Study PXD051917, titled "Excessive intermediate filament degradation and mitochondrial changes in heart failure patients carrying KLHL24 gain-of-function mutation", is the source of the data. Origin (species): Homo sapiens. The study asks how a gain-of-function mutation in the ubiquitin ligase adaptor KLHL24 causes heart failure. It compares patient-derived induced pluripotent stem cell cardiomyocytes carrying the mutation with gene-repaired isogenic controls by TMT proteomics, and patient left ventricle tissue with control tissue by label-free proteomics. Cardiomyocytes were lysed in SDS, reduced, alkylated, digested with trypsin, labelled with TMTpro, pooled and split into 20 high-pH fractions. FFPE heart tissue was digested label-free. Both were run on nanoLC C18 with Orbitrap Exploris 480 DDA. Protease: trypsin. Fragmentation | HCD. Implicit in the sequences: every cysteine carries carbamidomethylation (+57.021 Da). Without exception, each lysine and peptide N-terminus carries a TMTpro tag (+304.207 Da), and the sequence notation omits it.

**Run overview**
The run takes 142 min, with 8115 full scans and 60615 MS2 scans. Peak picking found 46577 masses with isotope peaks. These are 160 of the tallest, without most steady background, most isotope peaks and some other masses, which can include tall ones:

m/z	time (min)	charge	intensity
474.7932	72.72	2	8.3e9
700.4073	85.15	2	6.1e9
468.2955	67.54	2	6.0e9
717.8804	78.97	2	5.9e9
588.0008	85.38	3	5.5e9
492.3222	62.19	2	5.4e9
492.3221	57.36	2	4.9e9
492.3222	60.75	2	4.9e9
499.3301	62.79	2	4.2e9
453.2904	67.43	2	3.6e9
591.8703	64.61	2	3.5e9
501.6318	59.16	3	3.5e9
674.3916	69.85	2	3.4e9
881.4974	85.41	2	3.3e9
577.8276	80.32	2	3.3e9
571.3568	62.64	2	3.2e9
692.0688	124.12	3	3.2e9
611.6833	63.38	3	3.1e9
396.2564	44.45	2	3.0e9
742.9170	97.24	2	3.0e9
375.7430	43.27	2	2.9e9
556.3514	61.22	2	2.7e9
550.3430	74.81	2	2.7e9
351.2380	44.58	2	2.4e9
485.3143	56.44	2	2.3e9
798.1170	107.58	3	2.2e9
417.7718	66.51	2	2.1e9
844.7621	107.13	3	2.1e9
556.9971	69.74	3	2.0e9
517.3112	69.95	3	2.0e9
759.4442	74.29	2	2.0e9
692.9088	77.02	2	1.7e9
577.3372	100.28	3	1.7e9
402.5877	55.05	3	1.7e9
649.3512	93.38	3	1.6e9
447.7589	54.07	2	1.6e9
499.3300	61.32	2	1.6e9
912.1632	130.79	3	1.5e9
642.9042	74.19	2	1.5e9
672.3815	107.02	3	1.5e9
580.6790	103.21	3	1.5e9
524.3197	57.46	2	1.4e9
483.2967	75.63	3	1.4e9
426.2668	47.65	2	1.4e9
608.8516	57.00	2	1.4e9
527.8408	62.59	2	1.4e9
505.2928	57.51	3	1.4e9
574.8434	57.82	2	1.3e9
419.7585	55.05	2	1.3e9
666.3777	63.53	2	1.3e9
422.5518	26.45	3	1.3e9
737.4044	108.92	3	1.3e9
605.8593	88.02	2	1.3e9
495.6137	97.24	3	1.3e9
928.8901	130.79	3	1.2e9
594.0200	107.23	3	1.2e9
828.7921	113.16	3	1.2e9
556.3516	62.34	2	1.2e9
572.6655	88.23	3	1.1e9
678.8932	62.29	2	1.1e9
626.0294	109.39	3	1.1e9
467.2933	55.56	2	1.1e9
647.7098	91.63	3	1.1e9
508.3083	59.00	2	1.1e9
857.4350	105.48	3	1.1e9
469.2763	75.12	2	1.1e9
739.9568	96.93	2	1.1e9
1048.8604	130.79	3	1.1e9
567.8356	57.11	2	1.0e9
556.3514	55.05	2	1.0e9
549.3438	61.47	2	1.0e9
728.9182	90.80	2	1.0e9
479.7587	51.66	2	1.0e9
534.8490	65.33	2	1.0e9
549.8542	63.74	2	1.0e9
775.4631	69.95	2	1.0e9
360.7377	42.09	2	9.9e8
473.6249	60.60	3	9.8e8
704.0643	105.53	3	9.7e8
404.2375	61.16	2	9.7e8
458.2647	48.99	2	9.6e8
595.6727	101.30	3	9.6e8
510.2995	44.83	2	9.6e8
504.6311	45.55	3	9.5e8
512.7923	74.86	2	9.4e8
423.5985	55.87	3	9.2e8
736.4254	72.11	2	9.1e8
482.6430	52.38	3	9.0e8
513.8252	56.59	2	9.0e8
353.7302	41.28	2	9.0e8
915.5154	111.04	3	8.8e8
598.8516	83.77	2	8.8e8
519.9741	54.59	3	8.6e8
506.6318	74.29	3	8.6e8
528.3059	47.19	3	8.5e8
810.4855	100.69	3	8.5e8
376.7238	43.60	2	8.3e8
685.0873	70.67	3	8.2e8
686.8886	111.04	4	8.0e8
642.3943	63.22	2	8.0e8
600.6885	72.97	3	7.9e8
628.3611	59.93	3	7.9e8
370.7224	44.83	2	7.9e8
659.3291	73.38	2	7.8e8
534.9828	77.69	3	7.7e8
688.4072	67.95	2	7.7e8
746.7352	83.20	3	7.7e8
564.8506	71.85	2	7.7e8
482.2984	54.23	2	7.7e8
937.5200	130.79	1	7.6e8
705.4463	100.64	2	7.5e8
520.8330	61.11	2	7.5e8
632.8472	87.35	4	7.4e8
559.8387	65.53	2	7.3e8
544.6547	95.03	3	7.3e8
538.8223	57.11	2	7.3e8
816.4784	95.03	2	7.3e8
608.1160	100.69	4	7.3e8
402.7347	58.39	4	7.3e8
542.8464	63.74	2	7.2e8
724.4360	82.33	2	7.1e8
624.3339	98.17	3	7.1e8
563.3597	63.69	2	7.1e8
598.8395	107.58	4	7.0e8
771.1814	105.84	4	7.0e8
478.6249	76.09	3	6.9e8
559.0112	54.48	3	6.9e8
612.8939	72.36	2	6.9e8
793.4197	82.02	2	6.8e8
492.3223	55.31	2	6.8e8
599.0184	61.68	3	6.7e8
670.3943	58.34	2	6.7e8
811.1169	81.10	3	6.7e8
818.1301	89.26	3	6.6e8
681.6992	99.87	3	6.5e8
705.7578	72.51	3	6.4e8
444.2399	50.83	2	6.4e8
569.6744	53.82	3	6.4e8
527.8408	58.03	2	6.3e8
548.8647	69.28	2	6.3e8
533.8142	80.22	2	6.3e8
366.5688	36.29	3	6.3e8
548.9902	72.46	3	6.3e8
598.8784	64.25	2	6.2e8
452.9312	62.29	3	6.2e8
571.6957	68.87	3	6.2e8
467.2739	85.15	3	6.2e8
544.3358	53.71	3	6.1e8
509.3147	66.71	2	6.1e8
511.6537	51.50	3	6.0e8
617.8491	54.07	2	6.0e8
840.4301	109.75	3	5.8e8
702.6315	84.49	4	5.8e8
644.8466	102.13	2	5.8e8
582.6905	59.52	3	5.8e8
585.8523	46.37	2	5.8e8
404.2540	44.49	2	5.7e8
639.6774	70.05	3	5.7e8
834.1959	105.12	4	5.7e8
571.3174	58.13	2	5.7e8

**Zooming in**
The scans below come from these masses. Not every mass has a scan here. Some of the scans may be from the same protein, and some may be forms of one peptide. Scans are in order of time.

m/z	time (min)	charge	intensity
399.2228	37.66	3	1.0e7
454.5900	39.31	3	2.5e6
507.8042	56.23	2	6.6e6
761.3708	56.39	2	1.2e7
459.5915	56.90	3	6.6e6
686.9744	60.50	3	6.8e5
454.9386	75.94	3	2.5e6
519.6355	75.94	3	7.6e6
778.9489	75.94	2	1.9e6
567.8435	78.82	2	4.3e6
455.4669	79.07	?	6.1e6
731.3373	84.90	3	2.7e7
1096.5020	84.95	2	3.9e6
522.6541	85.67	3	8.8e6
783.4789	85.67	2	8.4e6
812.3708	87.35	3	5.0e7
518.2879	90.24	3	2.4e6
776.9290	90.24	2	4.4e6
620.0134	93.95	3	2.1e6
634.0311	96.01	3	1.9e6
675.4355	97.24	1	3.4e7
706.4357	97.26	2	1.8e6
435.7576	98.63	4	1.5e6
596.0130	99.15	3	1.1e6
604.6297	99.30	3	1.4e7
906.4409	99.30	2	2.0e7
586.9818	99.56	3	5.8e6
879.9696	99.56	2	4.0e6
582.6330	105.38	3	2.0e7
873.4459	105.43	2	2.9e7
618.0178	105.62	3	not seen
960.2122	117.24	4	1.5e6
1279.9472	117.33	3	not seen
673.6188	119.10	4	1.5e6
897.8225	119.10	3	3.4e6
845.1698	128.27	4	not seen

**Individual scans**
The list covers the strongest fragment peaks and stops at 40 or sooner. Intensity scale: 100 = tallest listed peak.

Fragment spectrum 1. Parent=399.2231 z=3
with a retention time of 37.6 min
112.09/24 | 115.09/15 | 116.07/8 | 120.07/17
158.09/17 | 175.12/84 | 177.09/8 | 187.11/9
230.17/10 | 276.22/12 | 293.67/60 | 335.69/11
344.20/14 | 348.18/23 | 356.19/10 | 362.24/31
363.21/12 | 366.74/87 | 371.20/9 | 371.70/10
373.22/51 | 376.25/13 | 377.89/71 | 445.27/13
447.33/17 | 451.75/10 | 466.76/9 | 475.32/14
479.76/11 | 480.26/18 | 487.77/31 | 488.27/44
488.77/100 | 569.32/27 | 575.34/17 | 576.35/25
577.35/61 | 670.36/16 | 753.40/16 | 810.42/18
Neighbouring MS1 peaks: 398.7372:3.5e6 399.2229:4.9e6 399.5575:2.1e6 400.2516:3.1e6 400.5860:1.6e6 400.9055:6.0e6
Annotated peaks:
  175.12 y1
  373.22 y3
  187.11 y3^2
  293.67 y5^2
  344.20 y6^2
  362.24 b1
  158.09 y1-NH3
  356.19 y3-NH3
  569.32 y5-NH3
  670.36 y6-NH3
  335.69 y6-NH3^2
  445.27 b2-CH4SO
  451.75 b6-H2O^2
  377.89 prec-CH4SO^3
  112.09 immonium R-NH3
Possible peptides:
- GM(+15.99)TGRPTR (confident, 99%)
From: Cytosol aminopeptidase (LAP3, P28838)

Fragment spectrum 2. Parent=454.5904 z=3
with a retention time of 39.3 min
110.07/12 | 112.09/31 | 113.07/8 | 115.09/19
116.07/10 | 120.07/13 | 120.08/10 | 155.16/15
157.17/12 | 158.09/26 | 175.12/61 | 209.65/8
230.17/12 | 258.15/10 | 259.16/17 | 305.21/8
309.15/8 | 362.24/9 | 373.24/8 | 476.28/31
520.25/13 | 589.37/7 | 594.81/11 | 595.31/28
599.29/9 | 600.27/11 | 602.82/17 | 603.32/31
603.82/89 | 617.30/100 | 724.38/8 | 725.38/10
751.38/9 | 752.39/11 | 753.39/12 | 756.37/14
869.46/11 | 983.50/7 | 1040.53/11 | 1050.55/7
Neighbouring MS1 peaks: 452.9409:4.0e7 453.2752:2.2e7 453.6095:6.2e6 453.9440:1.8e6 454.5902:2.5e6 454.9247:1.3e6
Annotated peaks:
  175.12 y1
  520.25 y5
  617.30 y6
  309.15 y6^2
  362.24 b1
  476.28 b2
  589.37 b3
  373.24 b4^2
  158.09 y1-NH3
  599.29 y6-H2O
  600.27 y6-NH3
  756.37 y7-NH3
  869.46 y8-NH3
  983.50 y9-NH3
  112.09 immonium R-NH3
  305.21 tag ion
Possible peptides:
- GNLRPSNSGR (confident, 99%)
From: E3 ubiquitin-protein ligase listerin (LTN1, O94822)

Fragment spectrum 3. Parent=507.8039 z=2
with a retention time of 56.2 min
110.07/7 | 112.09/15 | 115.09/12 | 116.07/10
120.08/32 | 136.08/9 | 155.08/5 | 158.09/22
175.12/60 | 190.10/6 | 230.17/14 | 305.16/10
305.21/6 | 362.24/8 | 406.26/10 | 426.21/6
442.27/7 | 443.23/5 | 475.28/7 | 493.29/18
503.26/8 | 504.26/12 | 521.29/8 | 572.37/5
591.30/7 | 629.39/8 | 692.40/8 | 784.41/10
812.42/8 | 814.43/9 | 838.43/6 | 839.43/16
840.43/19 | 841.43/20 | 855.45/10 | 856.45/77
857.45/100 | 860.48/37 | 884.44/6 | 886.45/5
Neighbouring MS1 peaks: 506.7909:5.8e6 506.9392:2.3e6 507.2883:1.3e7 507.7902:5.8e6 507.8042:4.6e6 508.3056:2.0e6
Annotated peaks:
  175.12 y1
  443.23 y5
  362.24 b1
  572.37 b3
  629.39 b4
  158.09 y1-NH3
  426.21 y5-NH3
  112.09 immonium R-NH3
  305.21 tag ion
Possible peptides:
- GPLGPGGR (fairly confident, 95%)
From: Cell death regulator Aven (AVEN, Q9NQS1)

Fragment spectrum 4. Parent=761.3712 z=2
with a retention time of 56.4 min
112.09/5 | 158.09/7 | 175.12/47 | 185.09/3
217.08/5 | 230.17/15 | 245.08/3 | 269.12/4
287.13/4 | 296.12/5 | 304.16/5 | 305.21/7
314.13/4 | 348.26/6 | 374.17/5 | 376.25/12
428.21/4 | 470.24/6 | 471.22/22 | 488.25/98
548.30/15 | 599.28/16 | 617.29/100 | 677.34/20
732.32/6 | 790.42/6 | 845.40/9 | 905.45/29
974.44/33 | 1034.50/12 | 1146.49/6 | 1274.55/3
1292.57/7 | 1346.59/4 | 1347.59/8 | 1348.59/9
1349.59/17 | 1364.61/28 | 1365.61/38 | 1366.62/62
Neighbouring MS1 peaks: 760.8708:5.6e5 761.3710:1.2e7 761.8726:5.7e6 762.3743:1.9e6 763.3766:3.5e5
Annotated peaks:
  175.12 y1
  304.16 y2
  488.25 y4
  617.29 y5
  732.32 y6
  845.40 y7
  974.44 y8
  1146.49 y10
  376.25 b1
  548.30 b3
  677.34 b4
  790.42 b5
  905.45 b6
  1034.50 b7
  158.09 y1-NH3
  287.13 y2-NH3
  374.17 y3-NH3
  470.24 y4-H2O
  471.22 y4-NH3
  599.28 y5-H2O
  348.26 a1
  185.09 int. PS
  217.08 int. SE
  245.08 int. DE
  296.12 int. EPS-H2O
  314.13 int. EPS
  112.09 immonium R-NH3
  305.21 tag ion
Possible peptides:
- AGDEIDEPSER (confident, 99%)
From: Zinc finger protein 512 (ZNF512, Q96ME7)

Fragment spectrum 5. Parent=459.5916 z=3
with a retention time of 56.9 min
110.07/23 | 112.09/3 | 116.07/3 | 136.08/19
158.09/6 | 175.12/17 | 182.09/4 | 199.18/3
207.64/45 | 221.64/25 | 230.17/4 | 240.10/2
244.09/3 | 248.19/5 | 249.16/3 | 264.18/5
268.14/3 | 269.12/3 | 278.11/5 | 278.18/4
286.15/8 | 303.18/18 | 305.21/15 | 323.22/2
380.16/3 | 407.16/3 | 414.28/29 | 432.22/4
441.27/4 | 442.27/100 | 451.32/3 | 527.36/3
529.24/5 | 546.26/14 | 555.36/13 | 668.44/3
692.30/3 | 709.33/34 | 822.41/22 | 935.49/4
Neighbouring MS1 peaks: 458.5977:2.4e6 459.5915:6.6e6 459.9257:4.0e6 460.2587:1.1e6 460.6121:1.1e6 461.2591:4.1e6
Annotated peaks:
  175.12 y1
  303.18 y2
  432.22 y3
  546.26 y4
  709.33 y5
  822.41 y6
  935.49 y7
  442.27 b1
  221.64 b1^2
  555.36 b2
  278.18 b2^2
  668.44 b3
  158.09 y1-NH3
  286.15 y2-NH3
  529.24 y4-NH3
  692.30 y5-NH3
  414.28 a1
  527.36 a2
  244.09 int. NE
  278.11 int. YN
  407.16 int. YNE
  110.07 immonium H
  112.09 immonium R-NH3
  136.08 immonium Y
  305.21 tag ion
Possible peptides:
- HILYNEQR (confident, 99%)
From: Signal transducer and activator of transcription 5A (STAT5A, P42229) (or a close relative)

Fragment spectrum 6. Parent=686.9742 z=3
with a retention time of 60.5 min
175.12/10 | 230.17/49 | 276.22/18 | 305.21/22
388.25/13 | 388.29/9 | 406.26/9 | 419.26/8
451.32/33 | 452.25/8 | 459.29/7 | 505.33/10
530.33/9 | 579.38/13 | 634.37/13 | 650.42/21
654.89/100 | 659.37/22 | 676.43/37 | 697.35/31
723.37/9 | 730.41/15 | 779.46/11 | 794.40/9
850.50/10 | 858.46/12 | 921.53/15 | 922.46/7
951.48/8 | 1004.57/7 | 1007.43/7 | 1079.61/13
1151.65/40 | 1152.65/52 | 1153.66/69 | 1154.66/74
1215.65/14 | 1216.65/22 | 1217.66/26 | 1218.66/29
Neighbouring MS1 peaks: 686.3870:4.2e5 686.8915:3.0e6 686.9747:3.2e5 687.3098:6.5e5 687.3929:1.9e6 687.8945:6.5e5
Annotated peaks:
  175.12 y1
  1007.43 y9
  406.26 b1
  505.33 b2
  634.37 b3
  794.40 b4
  305.21 tag ion
Possible peptides:
- TVECEEGSEDDESLR (fairly confident, 90%)
From: Cleavage and polyadenylation specificity factor subunit 3 (CPSF3, Q9UKF6)
Likely co-fragmented peptide: M(+15.99)AAEAQK/2 at m/z 686.89, with y1 451.32, y2 579.38, y3 650.42, b4 723.37, y4 779.46, y5 850.50, y6 921.53, b6 922.46

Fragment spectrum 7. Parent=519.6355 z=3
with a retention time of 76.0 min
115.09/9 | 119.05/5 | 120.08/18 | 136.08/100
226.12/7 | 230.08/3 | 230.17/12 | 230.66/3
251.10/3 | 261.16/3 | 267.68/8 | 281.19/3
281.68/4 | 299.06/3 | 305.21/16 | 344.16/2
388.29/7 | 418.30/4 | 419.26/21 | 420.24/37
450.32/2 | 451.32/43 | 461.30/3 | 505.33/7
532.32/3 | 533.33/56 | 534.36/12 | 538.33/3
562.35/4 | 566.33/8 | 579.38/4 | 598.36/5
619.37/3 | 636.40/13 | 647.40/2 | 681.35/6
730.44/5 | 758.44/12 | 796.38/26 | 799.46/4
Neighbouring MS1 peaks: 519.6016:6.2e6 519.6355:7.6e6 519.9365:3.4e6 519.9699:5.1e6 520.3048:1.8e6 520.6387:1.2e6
Annotated peaks:
  451.32 y1
  579.38 y2
  636.40 y3
  799.46 y4
  420.24 b1
  533.33 b2
  758.44 b4
  562.35 y2-NH3
  281.68 y2-NH3^2
  619.37 y3-NH3
  505.33 a2
  730.44 a4
  226.12 int. PQ
  136.08 immonium Y
  305.21 tag ion
Possible peptides:
- DLPQYGQK (confident, 99%)
From: Protein SCAI (SCAI, Q8N9R8)

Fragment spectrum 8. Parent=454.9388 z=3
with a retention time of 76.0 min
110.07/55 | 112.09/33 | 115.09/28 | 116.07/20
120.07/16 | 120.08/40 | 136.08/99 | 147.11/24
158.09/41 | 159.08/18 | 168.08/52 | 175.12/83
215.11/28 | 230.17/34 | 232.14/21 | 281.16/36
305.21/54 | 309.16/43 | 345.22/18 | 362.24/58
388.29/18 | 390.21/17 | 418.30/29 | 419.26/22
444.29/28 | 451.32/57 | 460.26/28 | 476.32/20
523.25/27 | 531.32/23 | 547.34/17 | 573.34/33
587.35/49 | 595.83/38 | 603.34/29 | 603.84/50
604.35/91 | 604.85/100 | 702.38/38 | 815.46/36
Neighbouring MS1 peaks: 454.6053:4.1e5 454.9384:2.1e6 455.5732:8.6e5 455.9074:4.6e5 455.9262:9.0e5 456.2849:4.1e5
Annotated peaks:
  175.12 y1
  232.14 y2
  345.22 y3
  444.29 y4
  573.34 y5
  702.38 y6
  815.46 y7
  460.26 b5^2
  158.09 y1-NH3
  215.11 y2-NH3
  531.32 b2-NH3
  112.09 immonium R-NH3
  305.21 tag ion
Possible peptides:
- SRLEEVLGR (confident, 99%)
From: Myomegalin (PDE4DIP, Q5VU43)

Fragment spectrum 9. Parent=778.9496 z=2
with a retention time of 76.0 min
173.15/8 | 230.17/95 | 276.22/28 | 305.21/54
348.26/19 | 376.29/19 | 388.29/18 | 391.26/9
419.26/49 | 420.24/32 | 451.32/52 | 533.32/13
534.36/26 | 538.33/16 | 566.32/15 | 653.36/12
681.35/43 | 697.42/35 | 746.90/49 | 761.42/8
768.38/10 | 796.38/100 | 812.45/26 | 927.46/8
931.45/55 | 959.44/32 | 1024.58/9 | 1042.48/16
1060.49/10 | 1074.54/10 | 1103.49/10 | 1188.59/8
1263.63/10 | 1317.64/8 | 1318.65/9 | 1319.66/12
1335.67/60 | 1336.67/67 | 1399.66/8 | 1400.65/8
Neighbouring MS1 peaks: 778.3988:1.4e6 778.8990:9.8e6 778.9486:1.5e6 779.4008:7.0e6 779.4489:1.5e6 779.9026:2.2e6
Same neutral mass as scan 7, in a different charge state and at about the same time. The peaks in common include scan 7's b1, b2 and y1.
Annotated peaks:
  451.32 y1
  1024.58 y6
  420.24 b1
  533.32 b2
  305.21 tag ion
Possible peptides:
- DLPQYGQK (fairly confident, 90%)
From: Protein SCAI (SCAI, Q8N9R8)
Likely co-fragmented peptide: NFDDYM(+15.99)K/2 at m/z 778.90, with b2 566.32, b3 681.35, y3 761.42, b4 796.38, b5 959.44

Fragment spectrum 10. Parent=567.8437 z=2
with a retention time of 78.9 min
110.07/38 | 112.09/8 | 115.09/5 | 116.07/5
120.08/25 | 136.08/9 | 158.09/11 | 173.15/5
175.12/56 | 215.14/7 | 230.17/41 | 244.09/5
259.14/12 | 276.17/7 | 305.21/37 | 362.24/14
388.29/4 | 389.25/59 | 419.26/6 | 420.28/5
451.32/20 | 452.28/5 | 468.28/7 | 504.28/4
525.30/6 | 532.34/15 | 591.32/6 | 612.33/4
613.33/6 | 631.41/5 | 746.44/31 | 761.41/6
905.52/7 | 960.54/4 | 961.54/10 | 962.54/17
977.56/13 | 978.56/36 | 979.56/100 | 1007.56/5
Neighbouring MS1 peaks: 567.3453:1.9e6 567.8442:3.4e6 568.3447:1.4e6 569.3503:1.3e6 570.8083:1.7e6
Annotated peaks:
  175.12 y1
  276.17 y2
  389.25 y3
  504.28 y4
  362.24 b1
  419.26 b2
  532.34 b3
  631.41 b4
  746.44 b5
  158.09 y1-NH3
  259.14 y2-NH3
  112.09 immonium R-NH3
  305.21 tag ion
Possible peptides:
- GGLVDITR (confident, 99%)
From: Cysteine-rich secretory protein LCCL domain-containing 2 (CRISPLD2, Q9H0B8)

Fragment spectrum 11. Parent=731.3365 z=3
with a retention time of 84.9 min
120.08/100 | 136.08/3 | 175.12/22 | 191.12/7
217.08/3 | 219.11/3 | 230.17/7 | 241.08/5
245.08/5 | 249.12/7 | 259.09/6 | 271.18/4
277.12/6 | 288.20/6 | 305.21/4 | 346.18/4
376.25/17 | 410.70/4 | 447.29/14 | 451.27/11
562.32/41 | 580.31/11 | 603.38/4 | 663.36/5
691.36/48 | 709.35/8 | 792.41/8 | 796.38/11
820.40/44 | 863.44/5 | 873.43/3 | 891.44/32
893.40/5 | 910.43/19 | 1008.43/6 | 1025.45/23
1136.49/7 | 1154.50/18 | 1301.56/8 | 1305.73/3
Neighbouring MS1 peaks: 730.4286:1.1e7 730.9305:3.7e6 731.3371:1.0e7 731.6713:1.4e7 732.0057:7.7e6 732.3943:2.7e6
Annotated peaks:
  175.12 y1
  288.20 y2
  451.27 y3
  580.31 y4
  709.35 y5
  796.38 y6
  910.43 y7
  1025.45 y8
  1154.50 y9
  1301.56 y10
  376.25 b1
  447.29 b2
  562.32 b3
  691.36 b4
  820.40 b5
  891.44 b6
  271.18 y2-NH3
  893.40 y7-NH3
  1008.43 y8-NH3
  1136.49 y9-H2O
  873.43 b6-H2O
  663.36 a4
  792.41 a5
  863.44 a6
  191.12 int. AF-CO
  217.08 int. SE
  219.11 int. AF
  241.08 int. EE-H2O
  245.08 int. DE
  249.12 int. FE-CO
  259.09 int. EE
  277.12 int. FE
  120.08 immonium F
  136.08 immonium Y
  305.21 tag ion
Possible peptides:
- AADEEAFEDNSEEYIR (confident, 99%)
From: Exportin-2 (CSE1L, P55060)

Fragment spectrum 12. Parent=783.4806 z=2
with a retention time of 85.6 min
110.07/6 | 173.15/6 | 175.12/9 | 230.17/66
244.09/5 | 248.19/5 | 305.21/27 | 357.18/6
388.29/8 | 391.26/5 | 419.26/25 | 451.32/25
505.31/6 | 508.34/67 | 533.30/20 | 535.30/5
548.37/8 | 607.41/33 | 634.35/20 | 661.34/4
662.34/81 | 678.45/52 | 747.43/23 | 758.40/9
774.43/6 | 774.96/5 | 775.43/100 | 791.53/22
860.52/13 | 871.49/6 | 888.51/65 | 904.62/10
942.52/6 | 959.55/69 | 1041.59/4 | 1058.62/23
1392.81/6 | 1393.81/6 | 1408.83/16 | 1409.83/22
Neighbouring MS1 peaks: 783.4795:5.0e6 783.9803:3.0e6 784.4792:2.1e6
Annotated peaks:
  451.32 y1
  508.34 y2
  607.41 y3
  678.45 y4
  791.53 y5
  904.62 y6
  419.26 b1
  533.30 b2
  662.34 b3
  775.43 b4
  888.51 b5
  959.55 b6
  1058.62 b7
  758.40 b4-NH3
  871.49 b5-NH3
  942.52 b6-NH3
  1041.59 b7-NH3
  391.26 a1
  505.31 a2
  634.35 a3
  747.43 a4
  860.52 a5
  774.96 prec-NH3^2
  244.09 int. NE
  357.18 int. NEL
  305.21 tag ion
Possible peptides:
- NNELIAVGK (confident, 99%)
From: CCN family member 1 (CCN1, O00622)

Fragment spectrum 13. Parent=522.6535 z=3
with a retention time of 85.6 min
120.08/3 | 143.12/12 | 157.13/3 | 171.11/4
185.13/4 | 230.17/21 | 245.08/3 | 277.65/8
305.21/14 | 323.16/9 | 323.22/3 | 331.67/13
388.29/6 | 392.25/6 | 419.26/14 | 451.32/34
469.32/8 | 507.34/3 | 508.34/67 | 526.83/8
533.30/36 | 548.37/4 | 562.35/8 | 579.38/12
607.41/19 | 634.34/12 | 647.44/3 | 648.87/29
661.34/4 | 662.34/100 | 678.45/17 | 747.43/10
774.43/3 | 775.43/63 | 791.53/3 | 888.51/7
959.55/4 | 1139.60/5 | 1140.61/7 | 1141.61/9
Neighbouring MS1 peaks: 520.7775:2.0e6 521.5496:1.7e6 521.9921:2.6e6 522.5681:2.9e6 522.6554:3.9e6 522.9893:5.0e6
Same neutral mass as scan 12, in a different charge state and at about the same time. Recurring here: that scan's b4, b5, b6, y1, y2, y3, y4 and y5.
Annotated peaks:
  451.32 y1
  508.34 y2
  607.41 y3
  678.45 y4
  791.53 y5
  419.26 b1
  533.30 b2
  662.34 b3
  775.43 b4
  888.51 b5
  959.55 b6
  634.34 a3
  747.43 a4
  143.12 int. AV-CO
  157.13 int. IA-CO
  171.11 int. AV
  185.13 int. IA
  305.21 tag ion
Possible peptides:
- NNELIAVGK (confident, 99%)
From: CCN family member 1 (CCN1, O00622)

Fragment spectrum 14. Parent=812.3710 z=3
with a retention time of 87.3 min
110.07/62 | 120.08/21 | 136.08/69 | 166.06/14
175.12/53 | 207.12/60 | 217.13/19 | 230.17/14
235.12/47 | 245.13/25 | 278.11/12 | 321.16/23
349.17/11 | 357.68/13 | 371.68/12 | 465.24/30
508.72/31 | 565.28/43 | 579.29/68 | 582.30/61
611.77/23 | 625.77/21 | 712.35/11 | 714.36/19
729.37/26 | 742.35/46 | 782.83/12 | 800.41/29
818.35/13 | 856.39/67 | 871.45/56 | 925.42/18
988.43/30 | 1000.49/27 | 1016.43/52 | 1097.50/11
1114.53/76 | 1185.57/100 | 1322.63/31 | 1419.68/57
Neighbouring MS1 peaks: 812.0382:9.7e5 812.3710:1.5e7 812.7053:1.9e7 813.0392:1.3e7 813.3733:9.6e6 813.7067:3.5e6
Annotated peaks:
  175.12 y1
  582.30 y4
  729.37 y5
  800.41 y6
  871.45 y7
  1000.49 y8
  1114.53 y9
  1185.57 y10
  1322.63 y11
  1419.68 y12
  465.24 b1
  579.29 b2
  742.35 b3
  856.39 b4
  1016.43 b5
  625.77 b7^2
  782.83 b10^2
  818.35 b11^2
  321.16 y2-NH3
  565.28 y4-NH3
  712.35 y5-NH3
  1097.50 y9-NH3
  714.36 a3
  988.43 a5
  207.12 int. PH-CO
  217.13 int. FP-CO
  235.12 int. PH
  245.13 int. FP
  278.11 int. NY
  110.07 immonium H
  120.08 immonium F
  136.08 immonium Y
Possible peptides:
- CNYNCPHANEAAFPFYR (confident, 99%)
From: CCN family member 1 (CCN1, O00622)

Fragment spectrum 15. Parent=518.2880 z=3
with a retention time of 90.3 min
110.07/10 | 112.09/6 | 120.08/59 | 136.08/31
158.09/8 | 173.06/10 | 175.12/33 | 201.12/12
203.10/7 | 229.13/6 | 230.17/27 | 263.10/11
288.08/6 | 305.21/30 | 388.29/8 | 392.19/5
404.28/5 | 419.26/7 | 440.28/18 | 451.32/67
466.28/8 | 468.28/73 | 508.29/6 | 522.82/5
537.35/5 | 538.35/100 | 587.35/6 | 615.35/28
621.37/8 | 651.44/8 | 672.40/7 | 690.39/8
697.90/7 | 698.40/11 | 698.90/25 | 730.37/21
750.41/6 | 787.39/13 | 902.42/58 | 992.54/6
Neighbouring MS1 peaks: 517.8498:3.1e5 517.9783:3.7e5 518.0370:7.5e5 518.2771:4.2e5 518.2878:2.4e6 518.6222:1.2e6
Annotated peaks:
  451.32 y1
  538.35 y2
  651.44 y3
  468.28 b1
  615.35 b2
  730.37 b3
  787.39 b4
  902.42 b5
  440.28 a1
  587.35 a2
  173.06 int. DG
  201.12 int. LS
  263.10 int. FD
  288.08 int. DGD
  120.08 immonium F
  136.08 immonium Y
  305.21 tag ion
Possible peptides:
- YFDGDLSK (confident, 99%)
From: Glucosamine-6-phosphate deaminase 2 (GNPDA2, Q8TDQ7)
Likely co-fragmented peptide: VRELELVYAR/3 at m/z 517.98, with y1 175.12, y4 508.29, y5 621.37, y6 750.41, y8 992.54

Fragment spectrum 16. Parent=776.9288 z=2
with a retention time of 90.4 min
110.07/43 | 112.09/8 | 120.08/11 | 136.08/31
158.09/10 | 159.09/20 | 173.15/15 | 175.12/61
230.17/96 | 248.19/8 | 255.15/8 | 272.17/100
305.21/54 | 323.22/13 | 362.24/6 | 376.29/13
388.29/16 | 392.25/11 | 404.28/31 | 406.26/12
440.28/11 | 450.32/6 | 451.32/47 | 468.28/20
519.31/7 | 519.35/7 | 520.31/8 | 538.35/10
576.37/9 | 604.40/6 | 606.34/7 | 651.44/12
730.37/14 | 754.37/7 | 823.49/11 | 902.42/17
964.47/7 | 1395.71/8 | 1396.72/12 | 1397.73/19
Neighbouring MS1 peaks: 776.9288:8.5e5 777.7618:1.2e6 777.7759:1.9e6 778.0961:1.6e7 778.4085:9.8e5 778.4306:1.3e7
Same neutral mass as scan 15, at another charge and at about the same time. The peaks in common include that scan's b1, b3, b5, y1, y2 and y3.
Annotated peaks:
  451.32 y1
  538.35 y2
  651.44 y3
  823.49 y5
  468.28 b1
  730.37 b3
  902.42 b5
  440.28 a1
  120.08 immonium F
  136.08 immonium Y
  305.21 tag ion
Possible peptides:
- YFDGDLSK (confident, 99%)
From: Glucosamine-6-phosphate deaminase 2 (GNPDA2, Q8TDQ7)

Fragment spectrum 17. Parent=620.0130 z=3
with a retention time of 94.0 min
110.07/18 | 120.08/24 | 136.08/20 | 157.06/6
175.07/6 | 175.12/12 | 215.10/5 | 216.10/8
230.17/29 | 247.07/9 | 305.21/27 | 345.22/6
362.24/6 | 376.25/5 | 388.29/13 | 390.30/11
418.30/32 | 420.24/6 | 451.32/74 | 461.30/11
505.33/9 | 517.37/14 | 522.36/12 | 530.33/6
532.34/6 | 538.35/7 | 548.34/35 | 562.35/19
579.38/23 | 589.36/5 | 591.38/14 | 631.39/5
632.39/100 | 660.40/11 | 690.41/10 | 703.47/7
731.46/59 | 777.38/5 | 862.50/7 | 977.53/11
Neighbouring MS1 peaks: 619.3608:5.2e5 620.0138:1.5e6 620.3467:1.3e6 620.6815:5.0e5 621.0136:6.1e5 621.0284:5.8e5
Annotated peaks:
  451.32 y1
  579.38 y2
  418.30 b1
  517.37 b2
  632.39 b3
  731.46 b4
  862.50 b5
  977.53 b6
  562.35 y2-NH3
  690.41 y3-NH3
  390.30 a1
  703.47 a4
  157.06 int. SS-H2O
  175.07 int. SS
  215.10 int. VD
  216.10 int. SQ
  247.07 int. MD
  305.21 tag ion
Possible peptides:
- IVDVMDSSQQK (confident, 99%)
From: WD repeat and HMG-box DNA-binding protein 1 (WDHD1, O75717)

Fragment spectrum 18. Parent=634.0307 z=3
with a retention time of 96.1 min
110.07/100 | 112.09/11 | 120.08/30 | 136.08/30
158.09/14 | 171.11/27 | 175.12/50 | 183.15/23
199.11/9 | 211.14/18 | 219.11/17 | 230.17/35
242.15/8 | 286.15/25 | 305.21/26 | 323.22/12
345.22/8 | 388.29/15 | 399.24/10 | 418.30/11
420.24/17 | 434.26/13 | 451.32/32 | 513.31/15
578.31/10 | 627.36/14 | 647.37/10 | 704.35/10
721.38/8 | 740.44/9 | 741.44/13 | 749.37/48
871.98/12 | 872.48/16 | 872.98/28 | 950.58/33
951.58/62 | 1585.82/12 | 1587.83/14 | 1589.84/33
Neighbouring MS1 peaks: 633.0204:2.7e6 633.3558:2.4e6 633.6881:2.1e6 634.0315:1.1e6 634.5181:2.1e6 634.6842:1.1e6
Annotated peaks:
  175.12 y1
  345.22 y3
  627.36 y8^2
  420.24 b1
  647.37 b3
  158.09 y1-NH3
  112.09 immonium R-NH3
  120.08 immonium F
  305.21 tag ion
Possible peptides:
- DINEAFKELGR (fairly confident, 90%)
From: Transcription factor 12 (TCF12, Q99081) (or a close relative)
Likely co-fragmented peptide: EGSGNPTPLINPLAGR/3 at m/z 633.02, with y5 513.31, b3 578.31, y7 740.44, b5 749.37, y9 950.58

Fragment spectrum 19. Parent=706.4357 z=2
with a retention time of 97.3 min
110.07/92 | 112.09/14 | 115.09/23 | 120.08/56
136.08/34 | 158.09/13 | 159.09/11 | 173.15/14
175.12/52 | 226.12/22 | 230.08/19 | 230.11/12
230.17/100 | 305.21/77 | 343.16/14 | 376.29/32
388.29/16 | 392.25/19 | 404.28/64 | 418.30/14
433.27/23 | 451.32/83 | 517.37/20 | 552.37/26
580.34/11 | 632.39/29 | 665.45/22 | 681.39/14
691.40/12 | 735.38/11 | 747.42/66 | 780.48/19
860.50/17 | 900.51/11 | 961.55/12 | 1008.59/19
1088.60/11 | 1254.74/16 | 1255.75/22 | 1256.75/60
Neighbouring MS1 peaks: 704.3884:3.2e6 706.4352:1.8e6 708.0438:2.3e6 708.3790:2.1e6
Annotated peaks:
  451.32 y1
  552.37 y2
  665.45 y3
  780.48 y4
  1008.59 y6
  404.28 b1
  517.37 b2
  632.39 b3
  747.42 b4
  860.50 b5
  961.55 b6
  376.29 a1
  305.21 tag ion
Possible peptides:
- VLDDLTK (confident, 99%)
From: E3 ubiquitin-protein ligase listerin (LTN1, O94822)

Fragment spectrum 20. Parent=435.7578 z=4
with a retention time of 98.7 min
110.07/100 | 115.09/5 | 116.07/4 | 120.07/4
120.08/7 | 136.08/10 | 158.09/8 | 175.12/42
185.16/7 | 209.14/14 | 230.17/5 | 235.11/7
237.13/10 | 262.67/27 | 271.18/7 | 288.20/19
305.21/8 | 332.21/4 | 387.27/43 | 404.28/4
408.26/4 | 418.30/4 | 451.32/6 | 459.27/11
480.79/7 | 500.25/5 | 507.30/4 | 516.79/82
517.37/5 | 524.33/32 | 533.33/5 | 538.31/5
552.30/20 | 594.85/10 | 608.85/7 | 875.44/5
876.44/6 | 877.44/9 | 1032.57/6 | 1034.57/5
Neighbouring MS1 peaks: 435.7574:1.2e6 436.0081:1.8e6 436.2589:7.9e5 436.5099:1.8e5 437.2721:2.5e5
Annotated peaks:
  175.12 y1
  288.20 y2
  387.27 y3
  524.33 y4
  262.67 y4^2
  418.30 b1
  533.33 b2
  459.27 b5^2
  1032.57 b6
  516.79 b6^2
  552.30 b7^2
  608.85 b8^2
  158.09 y1-NH3
  271.18 y2-NH3
  507.30 y4-NH3
  209.14 int. HV-CO
  237.13 int. HV
  500.25 int. DRLD
  110.07 immonium H
  305.21 tag ion
Possible peptides:
- LDRLDDAIHVLR (confident, 99%)
From: Transcription factor 12 (TCF12, Q99081)

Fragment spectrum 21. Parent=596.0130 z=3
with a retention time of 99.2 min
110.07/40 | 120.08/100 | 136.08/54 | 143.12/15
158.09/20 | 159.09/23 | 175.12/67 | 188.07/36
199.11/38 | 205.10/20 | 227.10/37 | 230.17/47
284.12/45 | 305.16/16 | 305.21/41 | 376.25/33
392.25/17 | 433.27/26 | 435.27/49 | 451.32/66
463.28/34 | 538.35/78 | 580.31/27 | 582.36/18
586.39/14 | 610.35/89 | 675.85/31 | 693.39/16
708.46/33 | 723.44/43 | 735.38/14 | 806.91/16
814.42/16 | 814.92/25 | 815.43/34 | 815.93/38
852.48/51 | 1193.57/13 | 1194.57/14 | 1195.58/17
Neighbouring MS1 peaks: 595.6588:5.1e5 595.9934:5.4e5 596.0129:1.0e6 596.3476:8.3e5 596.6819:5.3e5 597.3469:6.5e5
Annotated peaks:
  451.32 y1
  538.35 y2
  708.46 y4
  392.25 b1
  463.28 b2
  610.35 b3
  723.44 b4
  852.48 b5
  582.36 a3
  284.12 int. PEG
  120.08 immonium F
  305.21 tag ion
Possible peptides:
- SAFLEPEGLSK (confident, 99%)
From: Germinal-center associated nuclear protein (MCM3AP, O60318)

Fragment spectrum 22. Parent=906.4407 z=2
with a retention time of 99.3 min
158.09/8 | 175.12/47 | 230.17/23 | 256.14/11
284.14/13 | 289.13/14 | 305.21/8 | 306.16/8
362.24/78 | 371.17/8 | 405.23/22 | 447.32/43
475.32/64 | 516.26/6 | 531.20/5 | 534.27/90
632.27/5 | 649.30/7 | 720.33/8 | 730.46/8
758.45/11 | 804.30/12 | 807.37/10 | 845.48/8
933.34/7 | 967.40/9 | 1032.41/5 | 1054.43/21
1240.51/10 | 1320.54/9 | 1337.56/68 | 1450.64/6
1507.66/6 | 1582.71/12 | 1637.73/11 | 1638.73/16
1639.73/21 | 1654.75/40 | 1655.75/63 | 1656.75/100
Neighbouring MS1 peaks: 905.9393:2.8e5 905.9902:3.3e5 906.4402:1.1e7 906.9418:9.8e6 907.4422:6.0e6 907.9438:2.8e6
Annotated peaks:
  175.12 y1
  306.16 y2
  405.23 y3
  534.27 y4
  649.30 y5
  720.33 y6
  807.37 y7
  967.40 y8
  1054.43 y9
  1240.51 y10
  1337.56 y11
  1450.64 y12
  362.24 b1
  475.32 b2
  758.45 b4
  845.48 b5
  158.09 y1-NH3
  289.13 y2-NH3
  516.26 y4-H2O
  632.27 y5-NH3
  1320.54 y11-NH3
  447.32 a2
  730.46 a4
  256.14 int. PW-CO
  284.14 int. PW
  371.17 int. PWS
  531.20 int. PWSC
  305.21 tag ion
Possible peptides:
- GLPWSCSADEVMR (confident, 99%)
From: Heterogeneous nuclear ribonucleoprotein H2 (HNRNPH2, P55795)

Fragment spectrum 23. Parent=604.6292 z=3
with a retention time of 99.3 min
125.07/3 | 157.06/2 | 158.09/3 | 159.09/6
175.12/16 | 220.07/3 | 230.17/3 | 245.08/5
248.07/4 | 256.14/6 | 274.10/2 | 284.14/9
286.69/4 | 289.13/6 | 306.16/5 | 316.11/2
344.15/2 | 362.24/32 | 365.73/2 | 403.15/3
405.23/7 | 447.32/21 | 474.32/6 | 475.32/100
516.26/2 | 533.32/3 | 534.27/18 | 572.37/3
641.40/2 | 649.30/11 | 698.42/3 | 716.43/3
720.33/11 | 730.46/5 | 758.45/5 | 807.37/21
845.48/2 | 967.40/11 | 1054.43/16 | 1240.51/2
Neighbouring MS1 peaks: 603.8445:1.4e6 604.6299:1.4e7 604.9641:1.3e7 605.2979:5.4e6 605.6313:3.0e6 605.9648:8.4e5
Same neutral mass as scan 22, at another charge and at about the same time. The peaks in common include scan 22's y3, y4, y5, y6, y7, y8, y9 and y10.
Annotated peaks:
  175.12 y1
  306.16 y2
  405.23 y3
  534.27 y4
  649.30 y5
  720.33 y6
  807.37 y7
  967.40 y8
  1054.43 y9
  1240.51 y10
  362.24 b1
  475.32 b2
  572.37 b3
  758.45 b4
  845.48 b5
  158.09 y1-NH3
  289.13 y2-NH3
  516.26 y4-H2O
  447.32 a2
  730.46 a4
  220.07 int. SC-CO
  245.08 int. DE
  248.07 int. SC
  256.14 int. PW-CO
  274.10 int. SAD
  284.14 int. PW
  316.11 int. ADE
  344.15 int. DEV
  403.15 int. SADE
  159.09 immonium W
Possible peptides:
- GLPWSCSADEVMR (confident, 99%)
From: Heterogeneous nuclear ribonucleoprotein H2 (HNRNPH2, P55795)

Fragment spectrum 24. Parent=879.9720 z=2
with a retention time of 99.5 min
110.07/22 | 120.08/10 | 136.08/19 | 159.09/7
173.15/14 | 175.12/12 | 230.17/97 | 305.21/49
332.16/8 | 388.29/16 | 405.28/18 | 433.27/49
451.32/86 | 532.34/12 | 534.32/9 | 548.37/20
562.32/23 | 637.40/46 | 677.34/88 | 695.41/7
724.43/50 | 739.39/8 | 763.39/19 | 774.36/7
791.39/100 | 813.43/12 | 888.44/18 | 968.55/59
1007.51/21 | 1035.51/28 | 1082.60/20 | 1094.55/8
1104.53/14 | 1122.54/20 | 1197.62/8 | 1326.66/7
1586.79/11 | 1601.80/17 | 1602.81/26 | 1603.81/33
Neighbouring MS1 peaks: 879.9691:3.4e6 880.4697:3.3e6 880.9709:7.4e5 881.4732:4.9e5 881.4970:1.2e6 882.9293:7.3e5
Annotated peaks:
  451.32 y1
  637.40 y2
  724.43 y3
  968.55 y5
  1082.60 y6
  1197.62 y7
  1326.66 y8
  433.27 b1
  562.32 b2
  677.34 b3
  791.39 b4
  888.44 b5
  1035.51 b6
  1122.54 b7
  774.36 b4-NH3
  1104.53 b7-H2O
  405.28 a1
  534.32 a2
  763.39 a4
  1007.51 a6
  1094.55 a7
  332.16 int. PFS
  120.08 immonium F
  159.09 immonium W
  305.21 tag ion
Possible peptides:
- QEDNPFSWK (confident, 99%)
From: Solute carrier family 12 member 7 (SLC12A7, Q9Y666)

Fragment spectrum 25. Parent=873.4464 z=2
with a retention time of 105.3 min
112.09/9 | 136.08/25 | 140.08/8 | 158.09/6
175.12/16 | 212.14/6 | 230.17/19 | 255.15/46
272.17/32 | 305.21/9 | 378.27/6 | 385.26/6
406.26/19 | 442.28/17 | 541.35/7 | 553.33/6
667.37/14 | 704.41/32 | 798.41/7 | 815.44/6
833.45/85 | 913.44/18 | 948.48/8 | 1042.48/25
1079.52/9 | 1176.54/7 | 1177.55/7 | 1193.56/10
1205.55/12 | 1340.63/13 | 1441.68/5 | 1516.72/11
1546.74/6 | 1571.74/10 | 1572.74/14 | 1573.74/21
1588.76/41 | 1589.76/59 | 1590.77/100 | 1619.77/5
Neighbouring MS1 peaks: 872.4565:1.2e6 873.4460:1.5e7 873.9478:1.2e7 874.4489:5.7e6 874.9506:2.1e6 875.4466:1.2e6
Annotated peaks:
  175.12 y1
  272.17 y2
  385.26 y3
  442.28 y4
  541.35 y5
  704.41 y6
  833.45 y7
  948.48 y8
  1079.52 y9
  1193.56 y10
  1340.63 y11
  406.26 b1
  553.33 b2
  667.37 b3
  798.41 b4
  913.44 b5
  1042.48 b6
  1205.55 b7
  158.09 y1-NH3
  255.15 y2-NH3
  815.44 y7-H2O
  1176.54 y10-NH3
  378.27 a1
  1177.55 a7
  112.09 immonium R-NH3
  136.08 immonium Y
  305.21 tag ion
Possible peptides:
- TFNMDEYVGLPR (confident, 99%)
From: Glucosamine-6-phosphate deaminase 2 (GNPDA2, Q8TDQ7) (or a close relative)

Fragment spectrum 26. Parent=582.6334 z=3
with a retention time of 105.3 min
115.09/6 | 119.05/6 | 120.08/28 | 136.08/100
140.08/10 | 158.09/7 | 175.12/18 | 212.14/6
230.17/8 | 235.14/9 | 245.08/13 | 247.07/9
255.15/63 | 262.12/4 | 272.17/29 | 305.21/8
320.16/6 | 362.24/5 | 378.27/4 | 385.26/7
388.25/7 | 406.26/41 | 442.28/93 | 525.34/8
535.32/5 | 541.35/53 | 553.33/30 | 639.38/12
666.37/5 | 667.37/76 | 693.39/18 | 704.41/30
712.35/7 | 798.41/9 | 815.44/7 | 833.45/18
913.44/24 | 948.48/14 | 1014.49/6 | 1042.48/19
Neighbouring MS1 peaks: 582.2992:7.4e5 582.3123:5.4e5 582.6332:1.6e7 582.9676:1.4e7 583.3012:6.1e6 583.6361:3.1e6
Same neutral mass as scan 25, at another charge and at about the same time. Shared peaks include scan 25's y1, y2, y3, y4, y5, y6, y7 and y8.
Annotated peaks:
  175.12 y1
  272.17 y2
  385.26 y3
  442.28 y4
  541.35 y5
  704.41 y6
  833.45 y7
  948.48 y8
  406.26 b1
  553.33 b2
  667.37 b3
  798.41 b4
  913.44 b5
  1042.48 b6
  158.09 y1-NH3
  255.15 y2-NH3
  815.44 y7-H2O
  535.32 b2-H2O
  378.27 a1
  525.34 a2
  639.38 a3
  1014.49 a6
  245.08 int. DE
  247.07 int. MD
  262.12 int. FN
  320.16 int. YVG
  120.08 immonium F
  136.08 immonium Y
  305.21 tag ion
Possible peptides:
- TFNMDEYVGLPR (confident, 99%)
From: Glucosamine-6-phosphate deaminase 2 (GNPDA2, Q8TDQ7) (or a close relative)

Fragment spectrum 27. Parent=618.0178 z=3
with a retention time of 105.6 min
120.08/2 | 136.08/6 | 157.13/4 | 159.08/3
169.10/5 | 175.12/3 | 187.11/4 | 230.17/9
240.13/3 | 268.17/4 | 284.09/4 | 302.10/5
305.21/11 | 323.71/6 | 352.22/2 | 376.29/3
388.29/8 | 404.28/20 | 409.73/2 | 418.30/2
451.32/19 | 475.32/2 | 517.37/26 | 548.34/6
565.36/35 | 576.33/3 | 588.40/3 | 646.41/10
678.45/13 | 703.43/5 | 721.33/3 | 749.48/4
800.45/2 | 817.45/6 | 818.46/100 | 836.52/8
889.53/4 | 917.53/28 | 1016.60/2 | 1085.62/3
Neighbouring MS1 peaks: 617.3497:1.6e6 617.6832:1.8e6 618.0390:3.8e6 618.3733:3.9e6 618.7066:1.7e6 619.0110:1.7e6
Annotated peaks:
  175.12 y1
  418.30 b1
  475.32 b2
  588.40 b3
  136.08 immonium Y
  305.21 tag ion
Possible peptides:
- IGIIDGEYVVNPTR isolated at M+2 (doubtful, 25%)
- VGNEVATGTGPNK (doubtful, 10%)
Different peptides fit this precursor.
From: Polyribonucleotide nucleotidyltransferase 1, mitochondrial (PNPT1, Q8TCS8), if the peptide is right

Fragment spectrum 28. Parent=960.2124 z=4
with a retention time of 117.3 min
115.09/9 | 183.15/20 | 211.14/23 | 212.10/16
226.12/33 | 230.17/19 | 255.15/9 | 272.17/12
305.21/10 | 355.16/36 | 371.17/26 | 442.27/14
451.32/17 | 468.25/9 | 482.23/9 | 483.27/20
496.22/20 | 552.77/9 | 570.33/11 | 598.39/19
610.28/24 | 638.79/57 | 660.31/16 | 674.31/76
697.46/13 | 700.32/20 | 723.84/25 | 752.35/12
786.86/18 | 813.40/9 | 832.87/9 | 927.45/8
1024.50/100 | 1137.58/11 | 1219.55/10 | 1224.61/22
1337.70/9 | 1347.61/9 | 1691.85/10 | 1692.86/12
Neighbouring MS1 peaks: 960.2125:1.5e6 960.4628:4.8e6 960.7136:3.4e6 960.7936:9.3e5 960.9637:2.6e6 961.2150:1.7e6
Annotated peaks:
  272.17 y2
  483.27 y4
  700.32 y6
  813.40 y7
  927.45 y8
  1024.50 y9
  1137.58 y10
  1224.61 y11
  1337.70 y12
  1691.85 y15
  442.27 b1
  570.33 b2
  496.22 b5^2
  552.77 b6^2
  1219.55 b7
  610.28 b7^2
  638.79 b8^2
  1347.61 b9
  674.31 b9^2
  723.84 b10^2
  752.35 b11^2
  255.15 y2-NH3
  183.15 int. IP-CO
  211.14 int. IP
  212.10 int. PN
  226.12 int. PQ
  355.16 int. PQE
  371.17 int. CIP
  468.25 int. PQEL
  305.21 tag ion
  1692.86 y15 isotope
Possible peptides:
- HQCTCIDGAVGCIPLCPQELSLPNLGCPNPR (confident, 99%)
From: CCN family member 1 (CCN1, O00622)

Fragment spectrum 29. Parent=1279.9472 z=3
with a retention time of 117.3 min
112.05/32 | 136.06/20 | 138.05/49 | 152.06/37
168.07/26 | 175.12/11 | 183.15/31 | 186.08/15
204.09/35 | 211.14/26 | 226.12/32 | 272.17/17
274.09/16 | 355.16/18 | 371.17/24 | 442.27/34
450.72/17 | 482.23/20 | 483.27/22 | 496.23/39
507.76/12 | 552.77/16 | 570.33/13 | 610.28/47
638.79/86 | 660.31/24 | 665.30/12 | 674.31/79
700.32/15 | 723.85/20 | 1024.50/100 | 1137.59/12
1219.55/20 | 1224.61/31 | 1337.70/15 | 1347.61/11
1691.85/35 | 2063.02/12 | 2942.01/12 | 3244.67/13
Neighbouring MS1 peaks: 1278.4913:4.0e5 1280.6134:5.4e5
Same neutral mass as scan 28, at another charge and at about the same time. The peaks in common include that scan's y2, y4, y6, y9, y10, y11, y12 and y15.
Annotated peaks:
  175.12 y1
  272.17 y2
  483.27 y4
  700.32 y6
  1024.50 y9
  1137.59 y10
  1224.61 y11
  1337.70 y12
  1691.85 y15
  442.27 b1
  570.33 b2
  496.23 b5^2
  552.77 b6^2
  1219.55 b7
  610.28 b7^2
  638.79 b8^2
  1347.61 b9
  674.31 b9^2
  723.85 b10^2
  665.30 b9-H2O^2
  183.15 int. IP-CO
  211.14 int. IP
  226.12 int. PQ
  355.16 int. PQE
  371.17 int. CIP
Possible peptides:
- HQCTCIDGAVGCIPLCPQELSLPNLGCPNPR (confident, 99%)
From: CCN family member 1 (CCN1, O00622)

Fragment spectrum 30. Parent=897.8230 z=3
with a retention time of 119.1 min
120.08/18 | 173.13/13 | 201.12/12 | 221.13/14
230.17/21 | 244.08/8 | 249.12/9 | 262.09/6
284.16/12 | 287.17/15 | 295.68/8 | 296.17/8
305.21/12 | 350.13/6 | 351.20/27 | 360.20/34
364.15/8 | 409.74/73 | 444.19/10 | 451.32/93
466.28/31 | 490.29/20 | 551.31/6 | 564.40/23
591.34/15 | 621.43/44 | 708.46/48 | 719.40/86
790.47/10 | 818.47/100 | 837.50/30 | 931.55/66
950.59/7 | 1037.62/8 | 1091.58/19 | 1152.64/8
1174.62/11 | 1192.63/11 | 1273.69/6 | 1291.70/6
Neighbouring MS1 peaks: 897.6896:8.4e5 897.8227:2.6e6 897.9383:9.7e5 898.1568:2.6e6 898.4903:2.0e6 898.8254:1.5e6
Annotated peaks:
  451.32 y1
  564.40 y2
  621.43 y3
  708.46 y4
  837.50 y5
  950.59 y6
  1037.62 y7
  1152.64 y8
  490.29 b2
  591.34 b3
  719.40 b4
  818.47 b5
  931.55 b6
  1091.58 b7
  1192.63 b8
  1291.70 b9
  1174.62 b8-H2O
  1273.69 b9-H2O
  790.47 a5
  173.13 int. TV-CO
  201.12 int. TV
  221.13 int. TF-CO
  244.08 int. CT-H2O
  249.12 int. TF
  262.09 int. CT
  350.13 int. FDS
  364.15 int. TFD
  120.08 immonium F
  305.21 tag ion
Possible peptides:
- GQTQVLCTVTFDSLESGIK (confident, 99%)
From: Polyribonucleotide nucleotidyltransferase 1, mitochondrial (PNPT1, Q8TCS8)

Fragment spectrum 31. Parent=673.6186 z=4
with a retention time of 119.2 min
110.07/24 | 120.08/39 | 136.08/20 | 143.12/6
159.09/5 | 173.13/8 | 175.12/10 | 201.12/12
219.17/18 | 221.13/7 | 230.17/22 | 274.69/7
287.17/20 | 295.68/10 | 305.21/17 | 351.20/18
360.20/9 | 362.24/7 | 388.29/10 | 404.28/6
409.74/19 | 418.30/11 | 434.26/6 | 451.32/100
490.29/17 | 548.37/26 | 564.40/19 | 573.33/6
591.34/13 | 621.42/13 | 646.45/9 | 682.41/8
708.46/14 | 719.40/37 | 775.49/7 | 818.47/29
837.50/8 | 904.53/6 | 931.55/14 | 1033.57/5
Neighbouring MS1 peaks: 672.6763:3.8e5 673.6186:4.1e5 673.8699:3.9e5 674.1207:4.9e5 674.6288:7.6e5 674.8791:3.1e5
Same neutral mass as scan 30, in a different charge state and at about the same time. Recurring here: that scan's b4, b5, b6, y1, y2, y3, y4 and y5.
Annotated peaks:
  451.32 y1
  564.40 y2
  621.42 y3
  708.46 y4
  837.50 y5
  362.24 b1
  490.29 b2
  591.34 b3
  719.40 b4
  818.47 b5
  931.55 b6
  573.33 b3-H2O
  173.13 int. TV-CO
  201.12 int. TV
  120.08 immonium F
  305.21 tag ion
Possible peptides:
- GQTQVLCTVTFDSLESGIK (confident, 99%)
From: Polyribonucleotide nucleotidyltransferase 1, mitochondrial (PNPT1, Q8TCS8)

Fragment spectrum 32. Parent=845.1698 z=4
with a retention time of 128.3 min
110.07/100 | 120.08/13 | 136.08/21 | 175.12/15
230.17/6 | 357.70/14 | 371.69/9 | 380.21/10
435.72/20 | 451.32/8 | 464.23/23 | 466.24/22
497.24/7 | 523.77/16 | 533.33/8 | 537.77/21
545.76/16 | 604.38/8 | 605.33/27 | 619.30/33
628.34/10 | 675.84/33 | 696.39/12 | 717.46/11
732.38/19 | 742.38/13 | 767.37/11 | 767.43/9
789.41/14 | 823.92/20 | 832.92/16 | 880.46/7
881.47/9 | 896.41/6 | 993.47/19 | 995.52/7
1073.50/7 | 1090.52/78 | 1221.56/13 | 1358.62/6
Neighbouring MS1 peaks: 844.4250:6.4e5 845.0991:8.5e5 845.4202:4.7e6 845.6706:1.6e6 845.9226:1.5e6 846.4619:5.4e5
Annotated peaks:
  175.12 y1
  466.24 y3
  767.37 y6
  896.41 y7
  993.47 y8
  497.24 y8^2
  1090.52 y9
  545.76 y9^2
  1221.56 y10
  1358.62 y11
  605.33 b3
  742.38 b4
  371.69 b4^2
  435.72 b5^2
  464.23 b6^2
  537.77 b7^2
  619.30 b8^2
  675.84 b9^2
  732.38 b10^2
  789.41 b11^2
  832.92 b12^2
  1073.50 y9-NH3
  823.92 b12-H2O^2
  880.46 b13-H2O^2
  110.07 immonium H
  120.08 immonium F
  136.08 immonium Y
Possible peptides:
- ANDHQGFYLLNSIIEHMPPESVDQYR (confident, 99%)
From: Exportin-2 (CSE1L, P55060)
Likely co-fragmented peptide: DLYANNVLSGGTTMYPGIADR/3 at m/z 844.76, with b2 533.33, y6 628.34, b3 696.39, b4 767.43, b5 881.47

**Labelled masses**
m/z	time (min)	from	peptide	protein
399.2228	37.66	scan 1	GM(+15.99)TGRPTR	LAP3
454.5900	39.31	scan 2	GNLRPSNSGR	LTN1
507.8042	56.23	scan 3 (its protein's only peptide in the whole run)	GPLGPGGR	AVEN (rests on one peptide)
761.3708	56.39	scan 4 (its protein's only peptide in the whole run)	AGDEIDEPSER	ZNF512 (rests on one peptide)
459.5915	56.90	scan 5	HILYNEQR	STAT5A (or a close relative)
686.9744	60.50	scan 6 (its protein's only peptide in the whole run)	TVECEEGSEDDESLR	CPSF3 (rests on one peptide)
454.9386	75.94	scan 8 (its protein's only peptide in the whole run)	SRLEEVLGR	PDE4DIP (rests on one peptide)
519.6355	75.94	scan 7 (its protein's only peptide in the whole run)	DLPQYGQK	SCAI (rests on one peptide)
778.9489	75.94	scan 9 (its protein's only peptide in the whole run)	DLPQYGQK	SCAI (rests on one peptide)
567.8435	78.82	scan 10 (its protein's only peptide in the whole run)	GGLVDITR	CRISPLD2 (rests on one peptide)
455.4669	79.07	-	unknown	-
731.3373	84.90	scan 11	AADEEAFEDNSEEYIR	CSE1L
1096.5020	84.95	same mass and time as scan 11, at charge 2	AADEEAFEDNSEEYIR	CSE1L
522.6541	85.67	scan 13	NNELIAVGK	CCN1
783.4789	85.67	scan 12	NNELIAVGK	CCN1
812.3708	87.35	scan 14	CNYNCPHANEAAFPFYR	CCN1
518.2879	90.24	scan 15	YFDGDLSK	GNPDA2
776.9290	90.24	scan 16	YFDGDLSK	GNPDA2
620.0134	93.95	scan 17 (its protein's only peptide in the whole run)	IVDVMDSSQQK	WDHD1 (rests on one peptide)
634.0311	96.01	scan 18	DINEAFKELGR	TCF12 (or a close relative)
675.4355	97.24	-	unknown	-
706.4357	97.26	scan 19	VLDDLTK	LTN1
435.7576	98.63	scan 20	LDRLDDAIHVLR	TCF12
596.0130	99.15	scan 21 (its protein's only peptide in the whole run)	SAFLEPEGLSK	MCM3AP (rests on one peptide)
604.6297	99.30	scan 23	GLPWSCSADEVMR	HNRNPH2
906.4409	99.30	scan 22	GLPWSCSADEVMR	HNRNPH2
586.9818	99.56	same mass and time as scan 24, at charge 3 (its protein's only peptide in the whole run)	QEDNPFSWK	SLC12A7 (rests on one peptide)
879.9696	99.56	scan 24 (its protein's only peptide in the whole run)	QEDNPFSWK	SLC12A7 (rests on one peptide)
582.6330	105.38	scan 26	TFNMDEYVGLPR	GNPDA2 (or a close relative)
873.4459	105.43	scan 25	TFNMDEYVGLPR	GNPDA2 (or a close relative)
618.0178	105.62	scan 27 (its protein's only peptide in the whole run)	IGIIDGEYVVNPTR isolated at M+2 (only a guess)	PNPT1, if the peptide is right (rests on one peptide)
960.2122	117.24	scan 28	HQCTCIDGAVGCIPLCPQELSLPNLGCPNPR	CCN1
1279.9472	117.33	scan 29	HQCTCIDGAVGCIPLCPQELSLPNLGCPNPR	CCN1
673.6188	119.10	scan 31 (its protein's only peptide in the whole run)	GQTQVLCTVTFDSLESGIK	PNPT1 (rests on one peptide)
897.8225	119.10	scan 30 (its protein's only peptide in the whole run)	GQTQVLCTVTFDSLESGIK	PNPT1 (rests on one peptide)
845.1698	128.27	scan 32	ANDHQGFYLLNSIIEHMPPESVDQYR	CSE1L

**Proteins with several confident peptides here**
- Scans 2 and 19: 2 peptides of E3 ubiquitin-protein ligase listerin (LTN1, O94822). These scans cover residues 11-20 and 701-707 of its 1766 residues.
- Scans 11 and 32: 2 peptides of Exportin-2 (CSE1L, P55060). These scans cover residues 356-371 and 742-767 of its 971 residues.
- Scans 12, 13, 14, 28 and 29: 3 peptides of CCN family member 1 (CCN1, O00622). These scans cover residues 119-149, 195-203 and 355-371 of its 381 residues.
- Scans 15, 16, 25 and 26: 2 peptides of Glucosamine-6-phosphate deaminase 2 (GNPDA2, Q8TDQ7). These scans cover residues 68-79 and 173-180 of its 276 residues. 1 of the peptides could also come from a close relative.
- Scans 18 and 20: 2 peptides of Transcription factor 12 (TCF12, Q99081). These scans cover residues 404-415 and 592-602 of its 682 residues. 1 of the peptides could also come from a close relative.